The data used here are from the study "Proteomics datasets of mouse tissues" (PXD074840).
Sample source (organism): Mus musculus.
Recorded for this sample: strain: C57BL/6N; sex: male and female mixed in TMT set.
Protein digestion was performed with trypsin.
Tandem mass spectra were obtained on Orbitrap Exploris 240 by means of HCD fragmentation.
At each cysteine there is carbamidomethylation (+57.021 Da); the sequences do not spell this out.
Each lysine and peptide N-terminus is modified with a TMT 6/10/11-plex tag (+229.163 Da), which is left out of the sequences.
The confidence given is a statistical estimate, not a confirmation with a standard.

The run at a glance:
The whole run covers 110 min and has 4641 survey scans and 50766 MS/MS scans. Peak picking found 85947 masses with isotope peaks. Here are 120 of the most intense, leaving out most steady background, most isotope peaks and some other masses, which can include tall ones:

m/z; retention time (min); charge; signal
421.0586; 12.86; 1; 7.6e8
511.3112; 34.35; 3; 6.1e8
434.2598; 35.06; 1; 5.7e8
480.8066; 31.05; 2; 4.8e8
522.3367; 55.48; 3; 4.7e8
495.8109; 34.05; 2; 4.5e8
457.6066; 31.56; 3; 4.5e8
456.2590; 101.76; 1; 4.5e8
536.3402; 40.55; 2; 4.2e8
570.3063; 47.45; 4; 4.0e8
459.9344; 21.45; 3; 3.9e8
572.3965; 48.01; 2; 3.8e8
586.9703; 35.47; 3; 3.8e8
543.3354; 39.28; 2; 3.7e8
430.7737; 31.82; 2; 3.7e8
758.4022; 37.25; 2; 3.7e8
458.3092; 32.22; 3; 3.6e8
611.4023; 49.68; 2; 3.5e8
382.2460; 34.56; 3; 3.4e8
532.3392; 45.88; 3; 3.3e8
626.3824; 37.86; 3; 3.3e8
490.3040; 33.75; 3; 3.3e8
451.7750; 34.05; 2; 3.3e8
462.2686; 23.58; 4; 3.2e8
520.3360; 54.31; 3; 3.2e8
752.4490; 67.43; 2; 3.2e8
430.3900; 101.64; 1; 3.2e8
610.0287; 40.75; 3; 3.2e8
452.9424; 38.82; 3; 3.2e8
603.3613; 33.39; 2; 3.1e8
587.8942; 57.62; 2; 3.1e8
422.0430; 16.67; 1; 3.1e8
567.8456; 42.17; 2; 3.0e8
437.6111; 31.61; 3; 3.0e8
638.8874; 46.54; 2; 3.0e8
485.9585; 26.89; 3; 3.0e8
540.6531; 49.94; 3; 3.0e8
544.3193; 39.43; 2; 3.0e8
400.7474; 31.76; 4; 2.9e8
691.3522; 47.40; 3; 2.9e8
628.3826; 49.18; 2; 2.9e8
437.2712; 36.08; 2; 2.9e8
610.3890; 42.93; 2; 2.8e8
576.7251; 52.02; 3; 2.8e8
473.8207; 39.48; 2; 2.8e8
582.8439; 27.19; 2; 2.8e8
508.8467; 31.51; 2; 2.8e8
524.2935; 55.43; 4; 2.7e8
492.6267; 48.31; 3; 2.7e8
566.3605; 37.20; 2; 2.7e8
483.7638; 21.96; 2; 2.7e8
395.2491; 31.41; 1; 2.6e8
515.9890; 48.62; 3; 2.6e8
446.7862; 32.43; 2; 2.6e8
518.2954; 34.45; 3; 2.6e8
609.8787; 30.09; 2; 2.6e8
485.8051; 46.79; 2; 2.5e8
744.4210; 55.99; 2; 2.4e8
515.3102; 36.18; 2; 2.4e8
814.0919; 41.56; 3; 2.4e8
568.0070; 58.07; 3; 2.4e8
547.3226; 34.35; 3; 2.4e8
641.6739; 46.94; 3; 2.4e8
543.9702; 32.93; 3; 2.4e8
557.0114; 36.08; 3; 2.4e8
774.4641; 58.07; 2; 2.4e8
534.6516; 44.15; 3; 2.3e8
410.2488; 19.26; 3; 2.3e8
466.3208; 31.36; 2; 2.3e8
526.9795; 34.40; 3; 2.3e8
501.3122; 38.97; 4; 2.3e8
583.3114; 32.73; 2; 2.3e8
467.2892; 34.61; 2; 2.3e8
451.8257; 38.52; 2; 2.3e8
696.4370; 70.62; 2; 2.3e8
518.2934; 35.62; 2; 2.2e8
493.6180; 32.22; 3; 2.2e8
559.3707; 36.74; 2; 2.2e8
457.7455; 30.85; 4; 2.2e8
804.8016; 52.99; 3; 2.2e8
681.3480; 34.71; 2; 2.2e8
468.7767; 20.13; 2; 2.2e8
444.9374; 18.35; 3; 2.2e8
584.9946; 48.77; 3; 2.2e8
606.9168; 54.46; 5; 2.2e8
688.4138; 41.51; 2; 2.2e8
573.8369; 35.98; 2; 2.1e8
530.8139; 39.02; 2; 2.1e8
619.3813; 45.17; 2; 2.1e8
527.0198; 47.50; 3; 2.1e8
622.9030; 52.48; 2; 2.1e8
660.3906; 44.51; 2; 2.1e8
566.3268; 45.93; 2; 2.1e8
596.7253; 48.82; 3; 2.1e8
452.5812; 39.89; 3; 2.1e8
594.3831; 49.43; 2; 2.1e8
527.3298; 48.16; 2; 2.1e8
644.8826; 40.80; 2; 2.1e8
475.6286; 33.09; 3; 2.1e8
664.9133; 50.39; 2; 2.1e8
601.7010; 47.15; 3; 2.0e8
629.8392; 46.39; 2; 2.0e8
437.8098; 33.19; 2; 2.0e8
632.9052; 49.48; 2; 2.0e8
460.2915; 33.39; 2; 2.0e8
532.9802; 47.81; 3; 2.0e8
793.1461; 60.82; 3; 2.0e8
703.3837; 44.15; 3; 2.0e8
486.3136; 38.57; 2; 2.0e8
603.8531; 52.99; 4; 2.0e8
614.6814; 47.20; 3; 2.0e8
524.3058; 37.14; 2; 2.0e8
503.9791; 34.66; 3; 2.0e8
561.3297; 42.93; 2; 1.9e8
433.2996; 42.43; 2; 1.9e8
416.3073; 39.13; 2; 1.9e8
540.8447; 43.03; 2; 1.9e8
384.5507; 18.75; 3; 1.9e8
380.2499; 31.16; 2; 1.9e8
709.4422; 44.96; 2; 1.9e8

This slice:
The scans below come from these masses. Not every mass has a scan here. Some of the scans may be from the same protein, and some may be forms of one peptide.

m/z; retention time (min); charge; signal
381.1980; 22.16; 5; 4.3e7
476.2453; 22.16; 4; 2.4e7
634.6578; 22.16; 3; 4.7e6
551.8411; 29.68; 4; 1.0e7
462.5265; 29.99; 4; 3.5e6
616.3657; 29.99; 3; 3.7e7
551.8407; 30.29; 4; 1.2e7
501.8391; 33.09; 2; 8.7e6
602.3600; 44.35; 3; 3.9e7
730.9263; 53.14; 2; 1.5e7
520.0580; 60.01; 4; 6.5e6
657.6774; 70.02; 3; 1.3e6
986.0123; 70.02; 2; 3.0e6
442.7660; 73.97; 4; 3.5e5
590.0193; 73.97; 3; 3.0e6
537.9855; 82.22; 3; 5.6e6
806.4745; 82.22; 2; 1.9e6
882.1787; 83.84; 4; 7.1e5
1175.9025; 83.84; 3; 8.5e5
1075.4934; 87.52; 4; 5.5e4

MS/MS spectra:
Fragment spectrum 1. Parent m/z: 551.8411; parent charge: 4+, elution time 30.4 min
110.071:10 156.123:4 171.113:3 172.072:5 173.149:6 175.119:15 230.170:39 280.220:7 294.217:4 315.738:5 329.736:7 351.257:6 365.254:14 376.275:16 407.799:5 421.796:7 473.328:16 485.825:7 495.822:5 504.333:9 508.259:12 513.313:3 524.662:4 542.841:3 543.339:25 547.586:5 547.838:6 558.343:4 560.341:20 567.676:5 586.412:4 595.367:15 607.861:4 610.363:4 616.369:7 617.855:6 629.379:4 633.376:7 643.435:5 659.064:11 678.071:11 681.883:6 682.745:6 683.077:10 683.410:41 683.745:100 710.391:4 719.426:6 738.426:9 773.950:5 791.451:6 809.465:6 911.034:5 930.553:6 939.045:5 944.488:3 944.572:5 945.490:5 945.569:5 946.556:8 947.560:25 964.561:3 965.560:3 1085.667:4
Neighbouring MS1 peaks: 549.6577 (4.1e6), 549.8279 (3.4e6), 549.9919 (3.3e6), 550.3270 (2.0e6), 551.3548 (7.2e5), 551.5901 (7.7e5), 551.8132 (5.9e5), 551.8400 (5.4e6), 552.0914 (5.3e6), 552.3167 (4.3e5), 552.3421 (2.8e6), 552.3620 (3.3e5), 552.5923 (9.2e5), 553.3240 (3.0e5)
Rank 1: KAALQDEKEQK (near certain, 99%)
Assignments: 230.170 is tag ion, 294.217 is b1^2+, 329.736 is b2^2+, 365.254 is b3^2+, 376.275 is y1, 421.796 is b4^2+, 485.825 is b5^2+, 495.822 is y4^2+, 504.333 is y2, 524.662 is b8^3+, 543.339 is b6^2+, 547.586 is parent-NH3^4+, 547.838 is parent-NH3^4+ M+1, 560.341 is y5^2+, 567.676 is b9^3+, 607.861 is b7^2+, 610.363 is b10^3+, 617.855 is y6^2+, 633.376 is y3, 681.883 is y7^2+, 738.426 is y8^2+, 773.950 is y9^2+, 809.465 is y10^2+, 1085.667 is b6

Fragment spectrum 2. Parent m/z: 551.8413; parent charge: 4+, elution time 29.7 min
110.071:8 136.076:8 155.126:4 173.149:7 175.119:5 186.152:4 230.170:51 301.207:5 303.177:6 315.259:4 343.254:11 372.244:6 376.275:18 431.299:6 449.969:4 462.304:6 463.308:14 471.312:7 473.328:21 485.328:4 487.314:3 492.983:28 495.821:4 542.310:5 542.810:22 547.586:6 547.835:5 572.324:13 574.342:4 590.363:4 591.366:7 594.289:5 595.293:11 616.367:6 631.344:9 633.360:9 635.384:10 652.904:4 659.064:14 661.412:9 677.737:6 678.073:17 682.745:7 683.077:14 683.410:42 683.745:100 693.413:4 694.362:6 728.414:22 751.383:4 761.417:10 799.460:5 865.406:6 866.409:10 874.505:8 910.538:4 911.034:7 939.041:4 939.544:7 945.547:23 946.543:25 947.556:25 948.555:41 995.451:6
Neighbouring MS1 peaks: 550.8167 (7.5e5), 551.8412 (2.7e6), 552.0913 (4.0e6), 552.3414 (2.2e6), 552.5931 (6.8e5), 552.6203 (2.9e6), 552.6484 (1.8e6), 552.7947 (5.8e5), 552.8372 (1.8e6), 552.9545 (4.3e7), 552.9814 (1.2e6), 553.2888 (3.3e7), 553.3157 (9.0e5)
Rank 1: AALQDEKEQKK (very likely, 90%)
Assignments: 230.170 is tag ion, 301.207 is b1, 372.244 is b2, 376.275 is y1, 431.299 is y3^2+, 449.969 is y5^3+, 485.328 is b3, 492.983 is y6^3+, 495.821 is y4^2+, 547.586 is parent-NH3^4+, 547.835 is parent-NH3^4+ M+1, 635.384 is y10^3+, 728.414 is b5

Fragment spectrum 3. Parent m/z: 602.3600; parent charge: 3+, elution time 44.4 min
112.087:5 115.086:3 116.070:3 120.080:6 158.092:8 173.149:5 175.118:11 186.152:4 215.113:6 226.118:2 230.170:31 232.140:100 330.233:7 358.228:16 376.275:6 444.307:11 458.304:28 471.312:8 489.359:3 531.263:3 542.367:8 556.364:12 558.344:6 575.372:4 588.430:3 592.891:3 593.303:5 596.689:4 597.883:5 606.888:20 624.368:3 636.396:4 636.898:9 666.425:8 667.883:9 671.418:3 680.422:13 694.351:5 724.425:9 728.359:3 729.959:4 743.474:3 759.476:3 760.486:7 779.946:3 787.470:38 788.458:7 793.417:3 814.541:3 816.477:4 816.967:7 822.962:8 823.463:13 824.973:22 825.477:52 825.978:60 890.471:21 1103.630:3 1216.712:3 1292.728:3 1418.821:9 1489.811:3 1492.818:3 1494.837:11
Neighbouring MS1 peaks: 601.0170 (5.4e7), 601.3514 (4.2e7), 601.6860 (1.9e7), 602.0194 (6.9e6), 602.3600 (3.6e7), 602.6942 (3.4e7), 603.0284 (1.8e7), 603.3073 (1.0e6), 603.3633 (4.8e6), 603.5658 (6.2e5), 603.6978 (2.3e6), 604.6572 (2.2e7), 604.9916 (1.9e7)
Rank 1: QLSKPVTFVDGR (near certain, 99%)
Assignments: 112.087 is R-NH3 immonium, 120.080 is F immonium, 158.092 is y1-NH3, 175.118 is y1, 215.113 is y2-NH3, 230.170 is tag ion, 232.140 is y2, 330.233 is a1, 358.228 is b1, 458.304 is b4^2+, 471.312 is b2, 556.364 is b6^2+, 558.344 is b3, 593.303 is y5, 596.689 is parent-NH3^3+, 597.883 is b7-H2O^2+, 606.888 is b7^2+, 624.368 is y9^2+, 667.883 is y10^2+, 671.418 is b8-H2O^2+, 680.422 is b8^2+, 694.351 is y6, 724.425 is y11^2+, 729.959 is b9^2+, 787.470 is b10^2+, 793.417 is y7, 890.471 is y8

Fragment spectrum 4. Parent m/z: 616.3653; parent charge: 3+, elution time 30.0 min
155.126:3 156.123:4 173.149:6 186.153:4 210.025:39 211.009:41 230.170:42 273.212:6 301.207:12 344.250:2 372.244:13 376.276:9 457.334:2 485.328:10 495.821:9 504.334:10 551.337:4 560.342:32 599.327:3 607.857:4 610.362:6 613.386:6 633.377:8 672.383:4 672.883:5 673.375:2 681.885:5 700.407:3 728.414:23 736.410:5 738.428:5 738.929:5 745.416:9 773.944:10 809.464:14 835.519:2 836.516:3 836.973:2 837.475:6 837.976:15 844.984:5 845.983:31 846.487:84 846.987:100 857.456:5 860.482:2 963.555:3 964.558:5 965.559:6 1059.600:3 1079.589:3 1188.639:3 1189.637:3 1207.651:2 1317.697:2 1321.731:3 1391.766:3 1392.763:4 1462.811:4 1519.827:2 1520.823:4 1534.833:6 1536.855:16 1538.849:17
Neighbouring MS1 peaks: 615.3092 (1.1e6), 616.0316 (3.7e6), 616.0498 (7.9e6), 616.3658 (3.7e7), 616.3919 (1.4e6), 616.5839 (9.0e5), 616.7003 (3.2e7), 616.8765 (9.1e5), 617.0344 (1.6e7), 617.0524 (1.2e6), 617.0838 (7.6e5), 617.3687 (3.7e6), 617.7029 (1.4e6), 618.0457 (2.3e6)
Relative to scan 1, this peptide measures about 357.26 Da lighter. Shared peaks include that scan's y1, y2, y3, y4^2+, y5^2+, y7^2+, y8^2+ and y9^2+. Moved by the same mass: that scan's b6 to 728.414 (b5 here).
Rank 1: AALQDEKEQK (near certain, 99%)
Assignments: 230.170 is tag ion, 273.212 is a1, 301.207 is b1, 344.250 is a2, 372.244 is b2, 376.276 is y1, 457.334 is a3, 485.328 is b3, 495.821 is y4^2+, 504.334 is y2, 551.337 is y5-H2O^2+, 560.342 is y5^2+, 607.857 is b7^2+, 610.362 is parent-H2O^3+, 613.386 is b4, 633.377 is y3, 672.383 is b8^2+, 672.883 is y7-H2O^2+, 673.375 is y7-NH3^2+, 681.885 is y7^2+, 728.414 is b5, 736.410 is b9^2+, 738.428 is y8^2+, 738.929 is y8^2+ M+1, 773.944 is y9^2+, 857.456 is b6

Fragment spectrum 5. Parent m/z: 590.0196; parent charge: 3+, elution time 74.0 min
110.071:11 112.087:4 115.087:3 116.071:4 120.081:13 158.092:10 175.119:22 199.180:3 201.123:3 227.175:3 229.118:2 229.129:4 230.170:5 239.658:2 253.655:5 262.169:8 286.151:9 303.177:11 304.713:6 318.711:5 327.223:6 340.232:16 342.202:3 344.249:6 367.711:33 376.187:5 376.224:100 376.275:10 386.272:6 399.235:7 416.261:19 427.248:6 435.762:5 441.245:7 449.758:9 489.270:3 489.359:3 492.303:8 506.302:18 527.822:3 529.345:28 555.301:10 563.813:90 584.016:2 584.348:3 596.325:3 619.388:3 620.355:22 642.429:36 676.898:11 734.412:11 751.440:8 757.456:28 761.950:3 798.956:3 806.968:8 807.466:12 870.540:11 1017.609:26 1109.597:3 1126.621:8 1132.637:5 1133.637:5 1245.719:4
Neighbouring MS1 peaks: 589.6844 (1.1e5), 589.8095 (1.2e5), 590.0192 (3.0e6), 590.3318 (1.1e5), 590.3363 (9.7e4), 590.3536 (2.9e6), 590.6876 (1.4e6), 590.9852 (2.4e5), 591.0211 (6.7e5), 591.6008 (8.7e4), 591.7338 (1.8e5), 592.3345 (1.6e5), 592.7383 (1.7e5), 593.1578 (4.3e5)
Rank 1: RHLDFLDILLGAR (near certain, 99%)
Assignments: 110.071 is H immonium, 112.087 is R-NH3 immonium, 120.081 is F immonium, 158.092 is y1-NH3, 175.119 is y1, 199.180 is int IL-CO, 201.123 is int LD-CO, 227.175 is int IL, 229.118 is int LD, 229.129 is y2-NH3, 230.170 is tag ion, 253.655 is b2-NH3^2+, 262.169 is b2^2+, 286.151 is y3-NH3, 303.177 is y3, 318.711 is b3^2+, 342.202 is int LDI, 367.711 is b4-NH3^2+, 376.187 is int LDF, 376.224 is b4^2+, 386.272 is b1, 399.235 is y4-NH3, 416.261 is y4, 441.245 is b5-NH3^2+, 449.758 is b5^2+, 489.270 is int LDFL, 506.302 is b6^2+, 529.345 is y5, 555.301 is b7-NH3^2+, 563.813 is b7^2+, 584.016 is parent-H2O^3+, 584.348 is parent-NH3^3+, 619.388 is b3-NH3, 620.355 is b8^2+, 642.429 is y6, 676.898 is b9^2+, 734.412 is b4-NH3, 751.440 is b4, 757.456 is y7, 761.950 is b11^2+, 870.540 is y8, 1017.609 is y9, 1109.597 is b7-NH3, 1126.621 is b7, 1132.637 is y10, 1133.637 is y10 M+1, 1245.719 is y11

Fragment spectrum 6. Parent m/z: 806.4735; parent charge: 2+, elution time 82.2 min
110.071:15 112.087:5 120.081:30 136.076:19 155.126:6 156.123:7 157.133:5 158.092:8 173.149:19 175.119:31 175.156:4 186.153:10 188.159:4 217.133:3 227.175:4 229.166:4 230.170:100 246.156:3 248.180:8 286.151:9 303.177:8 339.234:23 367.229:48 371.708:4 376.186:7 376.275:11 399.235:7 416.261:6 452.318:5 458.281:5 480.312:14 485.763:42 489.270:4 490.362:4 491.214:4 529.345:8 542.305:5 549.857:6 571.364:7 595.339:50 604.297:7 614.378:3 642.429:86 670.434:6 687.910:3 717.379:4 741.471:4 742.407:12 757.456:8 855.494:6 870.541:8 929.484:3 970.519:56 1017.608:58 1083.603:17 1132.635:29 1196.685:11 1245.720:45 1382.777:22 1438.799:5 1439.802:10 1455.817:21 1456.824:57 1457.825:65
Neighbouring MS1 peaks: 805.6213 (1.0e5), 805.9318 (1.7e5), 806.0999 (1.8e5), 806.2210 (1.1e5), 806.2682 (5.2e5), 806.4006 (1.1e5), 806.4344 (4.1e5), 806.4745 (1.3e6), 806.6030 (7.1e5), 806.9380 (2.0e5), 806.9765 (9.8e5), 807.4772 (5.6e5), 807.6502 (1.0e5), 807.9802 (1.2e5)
Compared with scan 5, the neutral mass is about 156.10 Da lighter. Shared peaks include that scan's y4, y5, y6, y7, y8, y9, y10 and y11. Moved by the same mass, divided by the ion's charge: that scan's b4 to 595.339 (b3 here), b7 to 970.519 (b6 here), b7^2+ to 485.763 (b6^2+ here), b8^2+ to 542.305 (b7^2+ here).
Rank 1: HLDFLDILLGAR (near certain, 99%)
Assignments: 110.071 is H immonium, 112.087 is R-NH3 immonium, 120.081 is F immonium, 158.092 is y1-NH3, 175.119 is y1, 227.175 is int IL, 230.170 is tag ion, 246.156 is y2, 286.151 is y3-NH3, 303.177 is y3, 339.234 is a1, 367.229 is b1, 376.186 is int LDF, 399.235 is y4-NH3, 416.261 is y4, 452.318 is a2, 480.312 is b2, 485.763 is b6^2+, 489.270 is int LDFL, 491.214 is int DFLD, 529.345 is y5, 542.305 is b7^2+, 595.339 is b3, 642.429 is y6, 742.407 is b4, 757.456 is y7, 855.494 is b5, 870.541 is y8, 970.519 is b6, 1017.608 is y9, 1083.603 is b7, 1132.635 is y10, 1196.685 is b8, 1245.720 is y11

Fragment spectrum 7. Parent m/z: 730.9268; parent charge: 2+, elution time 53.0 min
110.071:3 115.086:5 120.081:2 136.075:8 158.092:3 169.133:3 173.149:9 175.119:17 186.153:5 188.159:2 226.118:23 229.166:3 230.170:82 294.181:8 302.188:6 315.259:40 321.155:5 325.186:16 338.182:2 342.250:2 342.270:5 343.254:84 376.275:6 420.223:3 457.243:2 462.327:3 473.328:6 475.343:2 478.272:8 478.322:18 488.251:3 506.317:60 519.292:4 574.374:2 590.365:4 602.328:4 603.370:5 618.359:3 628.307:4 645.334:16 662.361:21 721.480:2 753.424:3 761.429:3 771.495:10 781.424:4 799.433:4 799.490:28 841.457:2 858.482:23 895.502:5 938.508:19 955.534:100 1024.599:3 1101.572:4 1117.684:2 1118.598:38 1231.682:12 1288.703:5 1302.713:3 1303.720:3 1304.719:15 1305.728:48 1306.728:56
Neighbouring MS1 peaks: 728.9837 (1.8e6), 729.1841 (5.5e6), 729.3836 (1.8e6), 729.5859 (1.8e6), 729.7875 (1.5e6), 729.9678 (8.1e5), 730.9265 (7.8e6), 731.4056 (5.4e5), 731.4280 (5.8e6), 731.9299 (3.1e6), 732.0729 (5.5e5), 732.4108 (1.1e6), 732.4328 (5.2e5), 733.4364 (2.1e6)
Rank 1: LYPPVPQVYR (near certain, 99%)
Assignments: 136.075 is Y immonium, 158.092 is y1-NH3, 175.119 is y1, 226.118 is int PQ, 230.170 is tag ion, 294.181 is int PPV, 315.259 is a1, 321.155 is y2-NH3, 325.186 is int VPQ, 338.182 is y2, 343.254 is b1, 420.223 is y3-NH3, 457.243 is int YPPV, 478.272 is y8^2+, 478.322 is a2, 488.251 is int PQVY, 506.317 is b2, 519.292 is int PPVPQ, 603.370 is b3, 618.359 is int PPVPQV, 645.334 is y5-NH3, 662.361 is y5, 761.429 is y6, 771.495 is a5, 799.490 is b5, 841.457 is y7-NH3, 858.482 is y7, 938.508 is y8-NH3, 955.534 is y8, 1024.599 is b7, 1101.572 is y9-NH3, 1118.598 is y9

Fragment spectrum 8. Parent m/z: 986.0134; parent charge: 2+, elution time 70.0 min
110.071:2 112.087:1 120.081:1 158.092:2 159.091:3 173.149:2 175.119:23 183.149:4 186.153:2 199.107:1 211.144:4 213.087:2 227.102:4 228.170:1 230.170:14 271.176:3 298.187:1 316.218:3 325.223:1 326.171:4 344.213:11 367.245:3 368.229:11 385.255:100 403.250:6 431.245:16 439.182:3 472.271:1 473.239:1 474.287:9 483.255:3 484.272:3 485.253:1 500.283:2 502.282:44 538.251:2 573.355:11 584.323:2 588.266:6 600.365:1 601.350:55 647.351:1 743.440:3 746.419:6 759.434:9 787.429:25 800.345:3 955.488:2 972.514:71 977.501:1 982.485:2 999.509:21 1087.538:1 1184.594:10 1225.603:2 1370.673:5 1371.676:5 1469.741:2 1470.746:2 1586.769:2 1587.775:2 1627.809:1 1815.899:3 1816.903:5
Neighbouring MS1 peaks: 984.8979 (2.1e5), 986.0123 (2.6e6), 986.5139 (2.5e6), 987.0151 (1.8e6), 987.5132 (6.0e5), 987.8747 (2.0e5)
Rank 1: NSAVWPDPEVFDPLR (near certain, 99%)
Assignments: 112.087 is R-NH3 immonium, 120.081 is F immonium, 158.092 is y1-NH3, 159.091 is W immonium, 175.119 is y1, 183.149 is int PL-CO, 199.107 is int PE-CO, 211.144 is int PL, 213.087 is int PD, 227.102 is int PE, 230.170 is tag ion, 271.176 is y2-NH3, 316.218 is a1, 326.171 is int PEV, 344.213 is b1, 367.245 is y3-H2O, 368.229 is y3-NH3, 385.255 is y3, 403.250 is a2, 431.245 is b2, 439.182 is int PDPE, 473.239 is int PEVF, 474.287 is a3, 483.255 is y4-NH3, 484.272 is b3-H2O, 485.253 is b3-NH3, 500.283 is y4, 502.282 is b3, 538.251 is int PDPEV, 573.355 is a4, 584.323 is b4-NH3, 588.266 is int PEVFD, 601.350 is b4, 647.351 is y5, 746.419 is y6, 759.434 is a5, 787.429 is b5, 955.488 is y8-NH3, 972.514 is y8, 977.501 is parent-NH3^2+, 982.485 is b7-NH3, 999.509 is b7, 1087.538 is y9, 1184.594 is y10, 1225.603 is b9, 1370.673 is y11, 1371.676 is y11 M+1, 1469.741 is y12, 1470.746 is y12 M+1, 1586.769 is b12, 1587.775 is b12 M+1, 1627.809 is y14

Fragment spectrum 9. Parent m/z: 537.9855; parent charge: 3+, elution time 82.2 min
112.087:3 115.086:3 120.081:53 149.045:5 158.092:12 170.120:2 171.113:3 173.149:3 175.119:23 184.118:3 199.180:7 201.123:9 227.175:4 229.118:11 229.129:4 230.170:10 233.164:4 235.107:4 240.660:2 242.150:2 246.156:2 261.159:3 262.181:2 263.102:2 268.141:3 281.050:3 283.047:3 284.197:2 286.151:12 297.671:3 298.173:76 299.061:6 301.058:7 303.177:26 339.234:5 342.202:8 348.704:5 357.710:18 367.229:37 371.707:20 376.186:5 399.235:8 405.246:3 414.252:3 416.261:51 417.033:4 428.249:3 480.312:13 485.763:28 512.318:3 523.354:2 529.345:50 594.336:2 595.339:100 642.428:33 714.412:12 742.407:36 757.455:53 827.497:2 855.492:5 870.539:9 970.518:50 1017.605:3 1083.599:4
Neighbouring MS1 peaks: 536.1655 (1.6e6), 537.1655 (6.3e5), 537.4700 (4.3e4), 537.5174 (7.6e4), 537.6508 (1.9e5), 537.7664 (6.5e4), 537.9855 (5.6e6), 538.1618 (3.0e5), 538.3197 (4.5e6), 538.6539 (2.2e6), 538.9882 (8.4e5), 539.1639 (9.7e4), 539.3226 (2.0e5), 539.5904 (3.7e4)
Same neutral mass as scan 6, in a different charge state and at about the same time. Shared peaks include that scan's y2, y3, y4, y5, y6, y7, y8 and y9.
Rank 1: HLDFLDILLGAR (near certain, 99%)
Assignments: 112.087 is R-NH3 immonium, 120.081 is F immonium, 158.092 is y1-NH3, 171.113 is int LG, 175.119 is y1, 184.118 is b1^2+, 199.180 is int IL-CO, 201.123 is int LD-CO, 227.175 is int IL, 229.118 is int LD, 229.129 is y2-NH3, 230.170 is tag ion, 233.164 is int FL-CO, 235.107 is int DF-CO, 240.660 is b2^2+, 242.150 is int LGA, 246.156 is y2, 261.159 is int FL, 263.102 is int DF, 284.197 is int LLG, 286.151 is y3-NH3, 298.173 is b3^2+, 303.177 is y3, 339.234 is a1, 342.202 is int LDI, 367.229 is b1, 371.707 is b4^2+, 376.186 is int LDF, 399.235 is y4-NH3, 416.261 is y4, 428.249 is b5^2+, 480.312 is b2, 485.763 is b6^2+, 512.318 is y5-NH3, 529.345 is y5, 595.339 is b3, 642.428 is y6, 714.412 is a4, 742.407 is b4, 757.455 is y7, 827.497 is a5, 855.492 is b5, 870.539 is y8, 970.518 is b6, 1017.605 is y9, 1083.599 is b7

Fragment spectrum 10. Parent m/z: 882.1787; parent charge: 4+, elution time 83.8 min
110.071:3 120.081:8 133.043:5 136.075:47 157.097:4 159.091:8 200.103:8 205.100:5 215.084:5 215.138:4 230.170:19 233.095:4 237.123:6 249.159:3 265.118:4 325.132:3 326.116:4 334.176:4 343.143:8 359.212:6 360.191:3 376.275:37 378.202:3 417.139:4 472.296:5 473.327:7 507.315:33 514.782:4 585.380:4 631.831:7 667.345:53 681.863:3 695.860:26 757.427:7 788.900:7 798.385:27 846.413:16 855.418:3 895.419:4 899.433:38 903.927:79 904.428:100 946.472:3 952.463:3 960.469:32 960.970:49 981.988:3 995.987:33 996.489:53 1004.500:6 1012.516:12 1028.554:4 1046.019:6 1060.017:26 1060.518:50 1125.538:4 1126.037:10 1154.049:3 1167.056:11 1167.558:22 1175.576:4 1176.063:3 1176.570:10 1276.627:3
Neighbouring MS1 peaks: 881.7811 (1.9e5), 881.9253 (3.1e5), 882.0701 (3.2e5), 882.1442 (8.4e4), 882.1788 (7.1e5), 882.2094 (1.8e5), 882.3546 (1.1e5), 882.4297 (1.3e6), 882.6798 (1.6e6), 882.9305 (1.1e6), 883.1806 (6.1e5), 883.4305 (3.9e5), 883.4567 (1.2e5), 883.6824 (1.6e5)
Rank 1: EILGDRDSFQWDDLAQMTYLTMCMK (near certain, 99%)
Assignments: 120.081 is F immonium, 133.043 is C(cam) immonium, 136.075 is Y immonium, 159.091 is W immonium, 200.103 is int AQ, 205.100 is int MT-CO, 215.084 is int MT-H2O, 215.138 is int LT, 230.170 is tag ion, 233.095 is int MT, 237.123 is int TY-CO, 265.118 is int TY, 334.176 is y3^2+, 359.212 is b1, 360.191 is int TYL-H2O, 376.275 is y1, 378.202 is int TYL, 417.139 is int WDD, 472.296 is b2, 507.315 is y2, 514.782 is b7^2+, 585.380 is b3, 631.831 is b9^2+, 667.345 is y3, 695.860 is b10^2+, 757.427 is b5, 788.900 is b11^2+, 798.385 is y4, 846.413 is b12^2+, 895.419 is b13-NH3^2+, 899.433 is y5, 903.927 is b13^2+, 904.428 is b13^2+ M+1, 960.469 is b14^2+, 960.970 is b14^2+ M+1, 995.987 is b15^2+, 996.489 is b15^2+ M+1, 1012.516 is y6, 1028.554 is b7, 1060.017 is b16^2+, 1060.518 is b16^2+ M+1, 1125.538 is b17^2+, 1126.037 is b17^2+ M+1, 1167.056 is b18-H2O^2+, 1167.558 is b18-H2O^2+ M+1, 1175.576 is y7, 1176.063 is b18^2+, 1276.627 is y8

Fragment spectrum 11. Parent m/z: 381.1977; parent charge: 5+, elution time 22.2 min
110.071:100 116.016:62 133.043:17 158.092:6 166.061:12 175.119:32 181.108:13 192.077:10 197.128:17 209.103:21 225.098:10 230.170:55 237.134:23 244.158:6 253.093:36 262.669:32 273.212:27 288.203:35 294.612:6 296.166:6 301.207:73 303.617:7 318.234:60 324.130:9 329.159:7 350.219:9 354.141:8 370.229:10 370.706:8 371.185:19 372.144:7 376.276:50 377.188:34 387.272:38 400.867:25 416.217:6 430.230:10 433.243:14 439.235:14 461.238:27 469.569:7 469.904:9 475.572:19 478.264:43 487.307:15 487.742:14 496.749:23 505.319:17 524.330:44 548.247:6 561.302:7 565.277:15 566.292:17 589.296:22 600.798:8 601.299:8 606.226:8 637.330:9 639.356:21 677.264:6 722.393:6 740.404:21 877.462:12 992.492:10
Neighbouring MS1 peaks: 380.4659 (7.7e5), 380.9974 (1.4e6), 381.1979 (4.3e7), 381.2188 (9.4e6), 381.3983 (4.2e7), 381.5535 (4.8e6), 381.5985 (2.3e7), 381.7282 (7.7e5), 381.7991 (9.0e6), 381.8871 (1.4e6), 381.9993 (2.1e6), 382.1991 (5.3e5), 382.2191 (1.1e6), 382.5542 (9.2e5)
Rank 1: ACQIAHDHTDHVIR (near certain, 99%)
Assignments: 110.071 is H immonium, 133.043 is C(cam) immonium, 158.092 is y1-NH3, 175.119 is y1, 181.108 is int AH-CO, 209.103 is int AH, 225.098 is int HD-CO, 230.170 is tag ion, 237.134 is int HV, 253.093 is int HD, 262.669 is y4^2+, 273.212 is a1, 288.203 is y2, 301.207 is b1, 324.130 is int AHD, 350.219 is int HVI, 354.141 is int DHT, 370.706 is y6^2+, 377.188 is y9^3+, 387.272 is y3, 400.867 is y10^3+, 430.230 is y7-H2O^2+, 433.243 is a2, 439.235 is y7^2+, 461.238 is b2, 487.742 is y8-H2O^2+, 496.749 is y8^2+, 524.330 is y4, 561.302 is a3, 565.277 is y9^2+, 589.296 is b3, 600.798 is y10^2+, 601.299 is y10^2+ M+1, 639.356 is y5, 722.393 is y6-H2O, 740.404 is y6, 877.462 is y7, 992.492 is y8

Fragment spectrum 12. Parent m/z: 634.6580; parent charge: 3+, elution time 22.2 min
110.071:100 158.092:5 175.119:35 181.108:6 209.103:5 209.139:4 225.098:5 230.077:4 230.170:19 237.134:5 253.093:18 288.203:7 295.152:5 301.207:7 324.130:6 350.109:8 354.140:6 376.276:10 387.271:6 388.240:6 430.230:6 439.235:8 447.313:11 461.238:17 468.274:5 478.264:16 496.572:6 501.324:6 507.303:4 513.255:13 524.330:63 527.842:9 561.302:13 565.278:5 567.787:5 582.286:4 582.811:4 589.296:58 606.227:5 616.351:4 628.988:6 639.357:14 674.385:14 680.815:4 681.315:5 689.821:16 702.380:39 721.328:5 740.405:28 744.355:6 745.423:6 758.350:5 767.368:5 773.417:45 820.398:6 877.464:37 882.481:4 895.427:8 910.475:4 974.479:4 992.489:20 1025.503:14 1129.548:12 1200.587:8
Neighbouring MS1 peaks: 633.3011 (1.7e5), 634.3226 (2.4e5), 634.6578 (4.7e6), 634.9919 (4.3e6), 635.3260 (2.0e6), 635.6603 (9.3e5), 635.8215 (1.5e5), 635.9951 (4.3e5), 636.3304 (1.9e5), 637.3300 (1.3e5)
Same neutral mass as scan 11, at another charge and at about the same time. Shared peaks include scan 11's y3, y4, y5, y6, y7, y7^2+, y8 and y9^2+.
Rank 1: ACQIAHDHTDHVIR (near certain, 99%)
Assignments: 110.071 is H immonium, 158.092 is y1-NH3, 175.119 is y1, 181.108 is int AH-CO, 209.103 is int AH, 209.139 is int HV-CO, 225.098 is int HD-CO, 230.170 is tag ion, 237.134 is int HV, 253.093 is int HD, 288.203 is y2, 301.207 is b1, 324.130 is int AHD, 354.140 is int DHT, 387.271 is y3, 430.230 is y7-H2O^2+, 439.235 is y7^2+, 461.238 is b2, 507.303 is y4-NH3, 513.255 is b7^2+, 524.330 is y4, 561.302 is a3, 565.278 is y9^2+, 589.296 is b3, 628.988 is parent-NH3^3+, 639.357 is y5, 674.385 is a4, 680.815 is b10-H2O^2+, 681.315 is b10-NH3^2+, 689.821 is b10^2+, 702.380 is b4, 740.405 is y6, 745.423 is a5, 758.350 is b11^2+, 773.417 is b5, 877.464 is y7, 882.481 is a6, 910.475 is b6, 974.479 is y8-H2O, 992.489 is y8, 1025.503 is b7, 1129.548 is y9, 1200.587 is y10

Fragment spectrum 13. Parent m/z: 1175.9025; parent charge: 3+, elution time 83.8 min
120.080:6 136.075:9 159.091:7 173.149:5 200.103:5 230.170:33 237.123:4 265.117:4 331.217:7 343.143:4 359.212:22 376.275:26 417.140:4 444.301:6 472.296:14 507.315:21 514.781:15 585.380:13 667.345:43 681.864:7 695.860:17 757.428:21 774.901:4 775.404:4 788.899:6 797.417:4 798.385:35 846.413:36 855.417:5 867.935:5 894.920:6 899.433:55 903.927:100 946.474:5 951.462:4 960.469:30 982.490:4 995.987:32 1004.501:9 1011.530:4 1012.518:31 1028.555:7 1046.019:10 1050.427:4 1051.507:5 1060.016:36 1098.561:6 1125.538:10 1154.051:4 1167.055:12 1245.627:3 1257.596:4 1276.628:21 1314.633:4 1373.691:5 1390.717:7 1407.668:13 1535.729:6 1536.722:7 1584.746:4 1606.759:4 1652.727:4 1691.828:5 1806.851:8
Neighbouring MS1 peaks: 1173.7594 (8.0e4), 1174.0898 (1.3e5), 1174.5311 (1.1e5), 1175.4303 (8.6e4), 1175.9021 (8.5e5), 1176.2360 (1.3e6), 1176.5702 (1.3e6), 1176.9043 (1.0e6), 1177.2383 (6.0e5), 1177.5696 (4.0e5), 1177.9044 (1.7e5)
The same neutral mass as scan 10, at another charge and at about the same time. Shared peaks include scan 10's b17^2+, y1, y2, y3, y4, y5, y6 and y8.
Rank 1: EILGDRDSFQWDDLAQMTYLTMCMK (near certain, 99%)
Assignments: 120.080 is F immonium, 136.075 is Y immonium, 159.091 is W immonium, 200.103 is int AQ, 230.170 is tag ion, 237.123 is int TY-CO, 265.117 is int TY, 331.217 is a1, 359.212 is b1, 376.275 is y1, 417.140 is int WDD, 444.301 is a2, 472.296 is b2, 507.315 is y2, 514.781 is b7^2+, 585.380 is b3, 667.345 is y3, 695.860 is b10^2+, 757.428 is b5, 788.899 is b11^2+, 798.385 is y4, 846.413 is b12^2+, 894.920 is b13-H2O^2+, 899.433 is y5, 903.927 is b13^2+, 951.462 is b14-H2O^2+, 960.469 is b14^2+, 995.987 is b15^2+, 1011.530 is b7-NH3, 1012.518 is y6, 1028.555 is b7, 1051.507 is b16-NH3^2+, 1060.016 is b16^2+, 1098.561 is b8-NH3, 1125.538 is b17^2+, 1167.055 is b18-H2O^2+, 1245.627 is b9-NH3, 1257.596 is b19^2+, 1276.628 is y8, 1373.691 is b10-NH3, 1390.717 is b10, 1407.668 is y9, 1535.729 is y10, 1536.722 is y10 M+1, 1606.759 is y11, 1691.828 is b12, 1806.851 is b13

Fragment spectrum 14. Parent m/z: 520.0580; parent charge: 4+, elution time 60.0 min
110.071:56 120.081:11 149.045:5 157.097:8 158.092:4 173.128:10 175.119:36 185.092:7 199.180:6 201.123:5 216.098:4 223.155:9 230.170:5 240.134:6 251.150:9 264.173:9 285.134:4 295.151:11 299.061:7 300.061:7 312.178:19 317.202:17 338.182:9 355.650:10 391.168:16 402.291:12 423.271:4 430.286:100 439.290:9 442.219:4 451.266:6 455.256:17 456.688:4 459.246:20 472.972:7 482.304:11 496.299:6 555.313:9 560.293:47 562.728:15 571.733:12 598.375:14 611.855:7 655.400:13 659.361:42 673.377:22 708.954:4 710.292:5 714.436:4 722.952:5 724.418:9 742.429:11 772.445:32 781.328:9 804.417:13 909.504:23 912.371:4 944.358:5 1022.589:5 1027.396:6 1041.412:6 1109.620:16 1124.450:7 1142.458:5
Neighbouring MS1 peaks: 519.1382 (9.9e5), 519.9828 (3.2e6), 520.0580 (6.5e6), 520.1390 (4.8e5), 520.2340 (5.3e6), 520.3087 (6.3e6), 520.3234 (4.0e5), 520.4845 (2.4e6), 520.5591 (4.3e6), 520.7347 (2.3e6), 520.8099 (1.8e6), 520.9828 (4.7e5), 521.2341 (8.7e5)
Rank 1: SLPAGSLISLHIYALHR (near certain, 99%)
Assignments: 110.071 is H immonium, 158.092 is y1-NH3, 173.128 is int SL-CO, 175.119 is y1, 201.123 is int SL, 216.098 is int AGS, 223.155 is int LH-CO, 230.170 is tag ion, 251.150 is int LH, 295.151 is y2-NH3, 312.178 is y2, 317.202 is b1, 338.182 is int SLH, 402.291 is a2, 430.286 is b2, 451.266 is int ISLH, 455.256 is y7^2+, 496.299 is y4, 555.313 is y9^2+, 598.375 is b4, 611.855 is y10^2+, 655.400 is b5, 659.361 is y5, 714.436 is a6, 724.418 is b6-H2O, 742.429 is b6, 772.445 is y6, 909.504 is y7, 1022.589 is y8, 1109.620 is y9

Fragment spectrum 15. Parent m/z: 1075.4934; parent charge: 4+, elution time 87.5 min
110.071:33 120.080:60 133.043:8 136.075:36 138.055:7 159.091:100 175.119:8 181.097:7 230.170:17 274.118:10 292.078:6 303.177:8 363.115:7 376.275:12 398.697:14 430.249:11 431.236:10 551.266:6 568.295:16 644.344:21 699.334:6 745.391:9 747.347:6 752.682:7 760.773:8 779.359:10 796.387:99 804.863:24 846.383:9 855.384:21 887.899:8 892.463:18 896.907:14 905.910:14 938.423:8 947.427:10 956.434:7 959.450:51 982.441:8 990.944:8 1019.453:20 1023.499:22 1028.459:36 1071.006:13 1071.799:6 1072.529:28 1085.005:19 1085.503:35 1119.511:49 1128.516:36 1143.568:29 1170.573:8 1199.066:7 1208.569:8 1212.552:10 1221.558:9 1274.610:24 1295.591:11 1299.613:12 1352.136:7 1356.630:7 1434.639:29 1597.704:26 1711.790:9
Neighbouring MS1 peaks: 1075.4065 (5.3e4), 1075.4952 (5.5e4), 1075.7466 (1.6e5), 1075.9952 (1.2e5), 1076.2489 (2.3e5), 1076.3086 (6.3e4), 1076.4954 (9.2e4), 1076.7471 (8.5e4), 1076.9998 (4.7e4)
Rank 1: AEVDTFMFEGHDTTTSGISWFLYCMALYPMHQQR (near certain, 99%)
Assignments: 110.071 is H immonium, 120.080 is F immonium, 133.043 is C(cam) immonium, 136.075 is Y immonium, 159.091 is W immonium, 175.119 is y1, 230.170 is tag ion, 274.118 is int SW, 292.078 is int CM, 303.177 is y2, 363.115 is int CMA, 398.697 is y6^2+, 430.249 is b2, 431.236 is y3, 551.266 is y4-NH3, 568.295 is y4, 644.344 is b4, 699.334 is y5, 745.391 is b5, 747.347 is b11^2+, 779.359 is y6-NH3, 796.387 is y6, 804.863 is b12^2+, 846.383 is b13-H2O^2+, 855.384 is b13^2+, 892.463 is b6, 896.907 is b14-H2O^2+, 905.910 is b14^2+, 947.427 is b15-H2O^2+, 956.434 is b15^2+, 959.450 is y7, 990.944 is b16-H2O^2+, 1019.453 is b17-H2O^2+, 1023.499 is b7, 1028.459 is b17^2+, 1072.529 is y8, 1085.005 is b18^2+, 1085.503 is b18^2+ M+1, 1119.511 is b19-H2O^2+, 1128.516 is b19^2+, 1143.568 is y9, 1170.573 is b8, 1212.552 is b20-H2O^2+, 1221.558 is b20^2+, 1274.610 is y10, 1299.613 is b9, 1356.630 is b10, 1434.639 is y11, 1597.704 is y12

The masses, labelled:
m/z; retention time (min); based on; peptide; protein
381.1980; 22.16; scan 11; ACQIAHDHTDHVIR; Cyp4b1
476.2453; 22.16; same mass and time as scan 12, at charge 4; ACQIAHDHTDHVIR; Cyp4b1
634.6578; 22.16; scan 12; ACQIAHDHTDHVIR; Cyp4b1
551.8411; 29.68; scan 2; AALQDEKEQKK; Cyp4b1
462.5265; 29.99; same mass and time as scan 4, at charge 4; AALQDEKEQK; Cyp4b1
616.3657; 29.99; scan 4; AALQDEKEQK; Cyp4b1
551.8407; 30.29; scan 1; KAALQDEKEQK; Cyp4b1
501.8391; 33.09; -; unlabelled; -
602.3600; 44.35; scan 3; QLSKPVTFVDGR; Cyp4b1
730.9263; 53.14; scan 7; LYPPVPQVYR; Cyp4b1
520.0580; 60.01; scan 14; SLPAGSLISLHIYALHR; Cyp4b1
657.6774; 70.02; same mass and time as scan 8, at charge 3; NSAVWPDPEVFDPLR; Cyp4b1
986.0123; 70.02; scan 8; NSAVWPDPEVFDPLR; Cyp4b1
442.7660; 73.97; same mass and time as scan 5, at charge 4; RHLDFLDILLGAR; Cyp4b1
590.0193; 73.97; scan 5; RHLDFLDILLGAR; Cyp4b1
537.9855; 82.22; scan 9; HLDFLDILLGAR; Cyp4b1
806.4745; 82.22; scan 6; HLDFLDILLGAR; Cyp4b1
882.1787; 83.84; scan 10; EILGDRDSFQWDDLAQMTYLTMCMK; Cyp4b1
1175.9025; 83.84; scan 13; EILGDRDSFQWDDLAQMTYLTMCMK; Cyp4b1
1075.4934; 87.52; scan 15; AEVDTFMFEGHDTTTSGISWFLYCMALYPMHQQR; Cyp4b1

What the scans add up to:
- Scans 1, 2, 3, 4, 5, 6, 7, 8, 9, 10, 11, 12, 13, 14 and 15: 12 peptides of Cytochrome P450 4B1 (Cyp4b1, Q64462). These scans cover residues 249-262, 265-276, 281-293, 307-340, 347-371 and 376-429 of its 511 residues.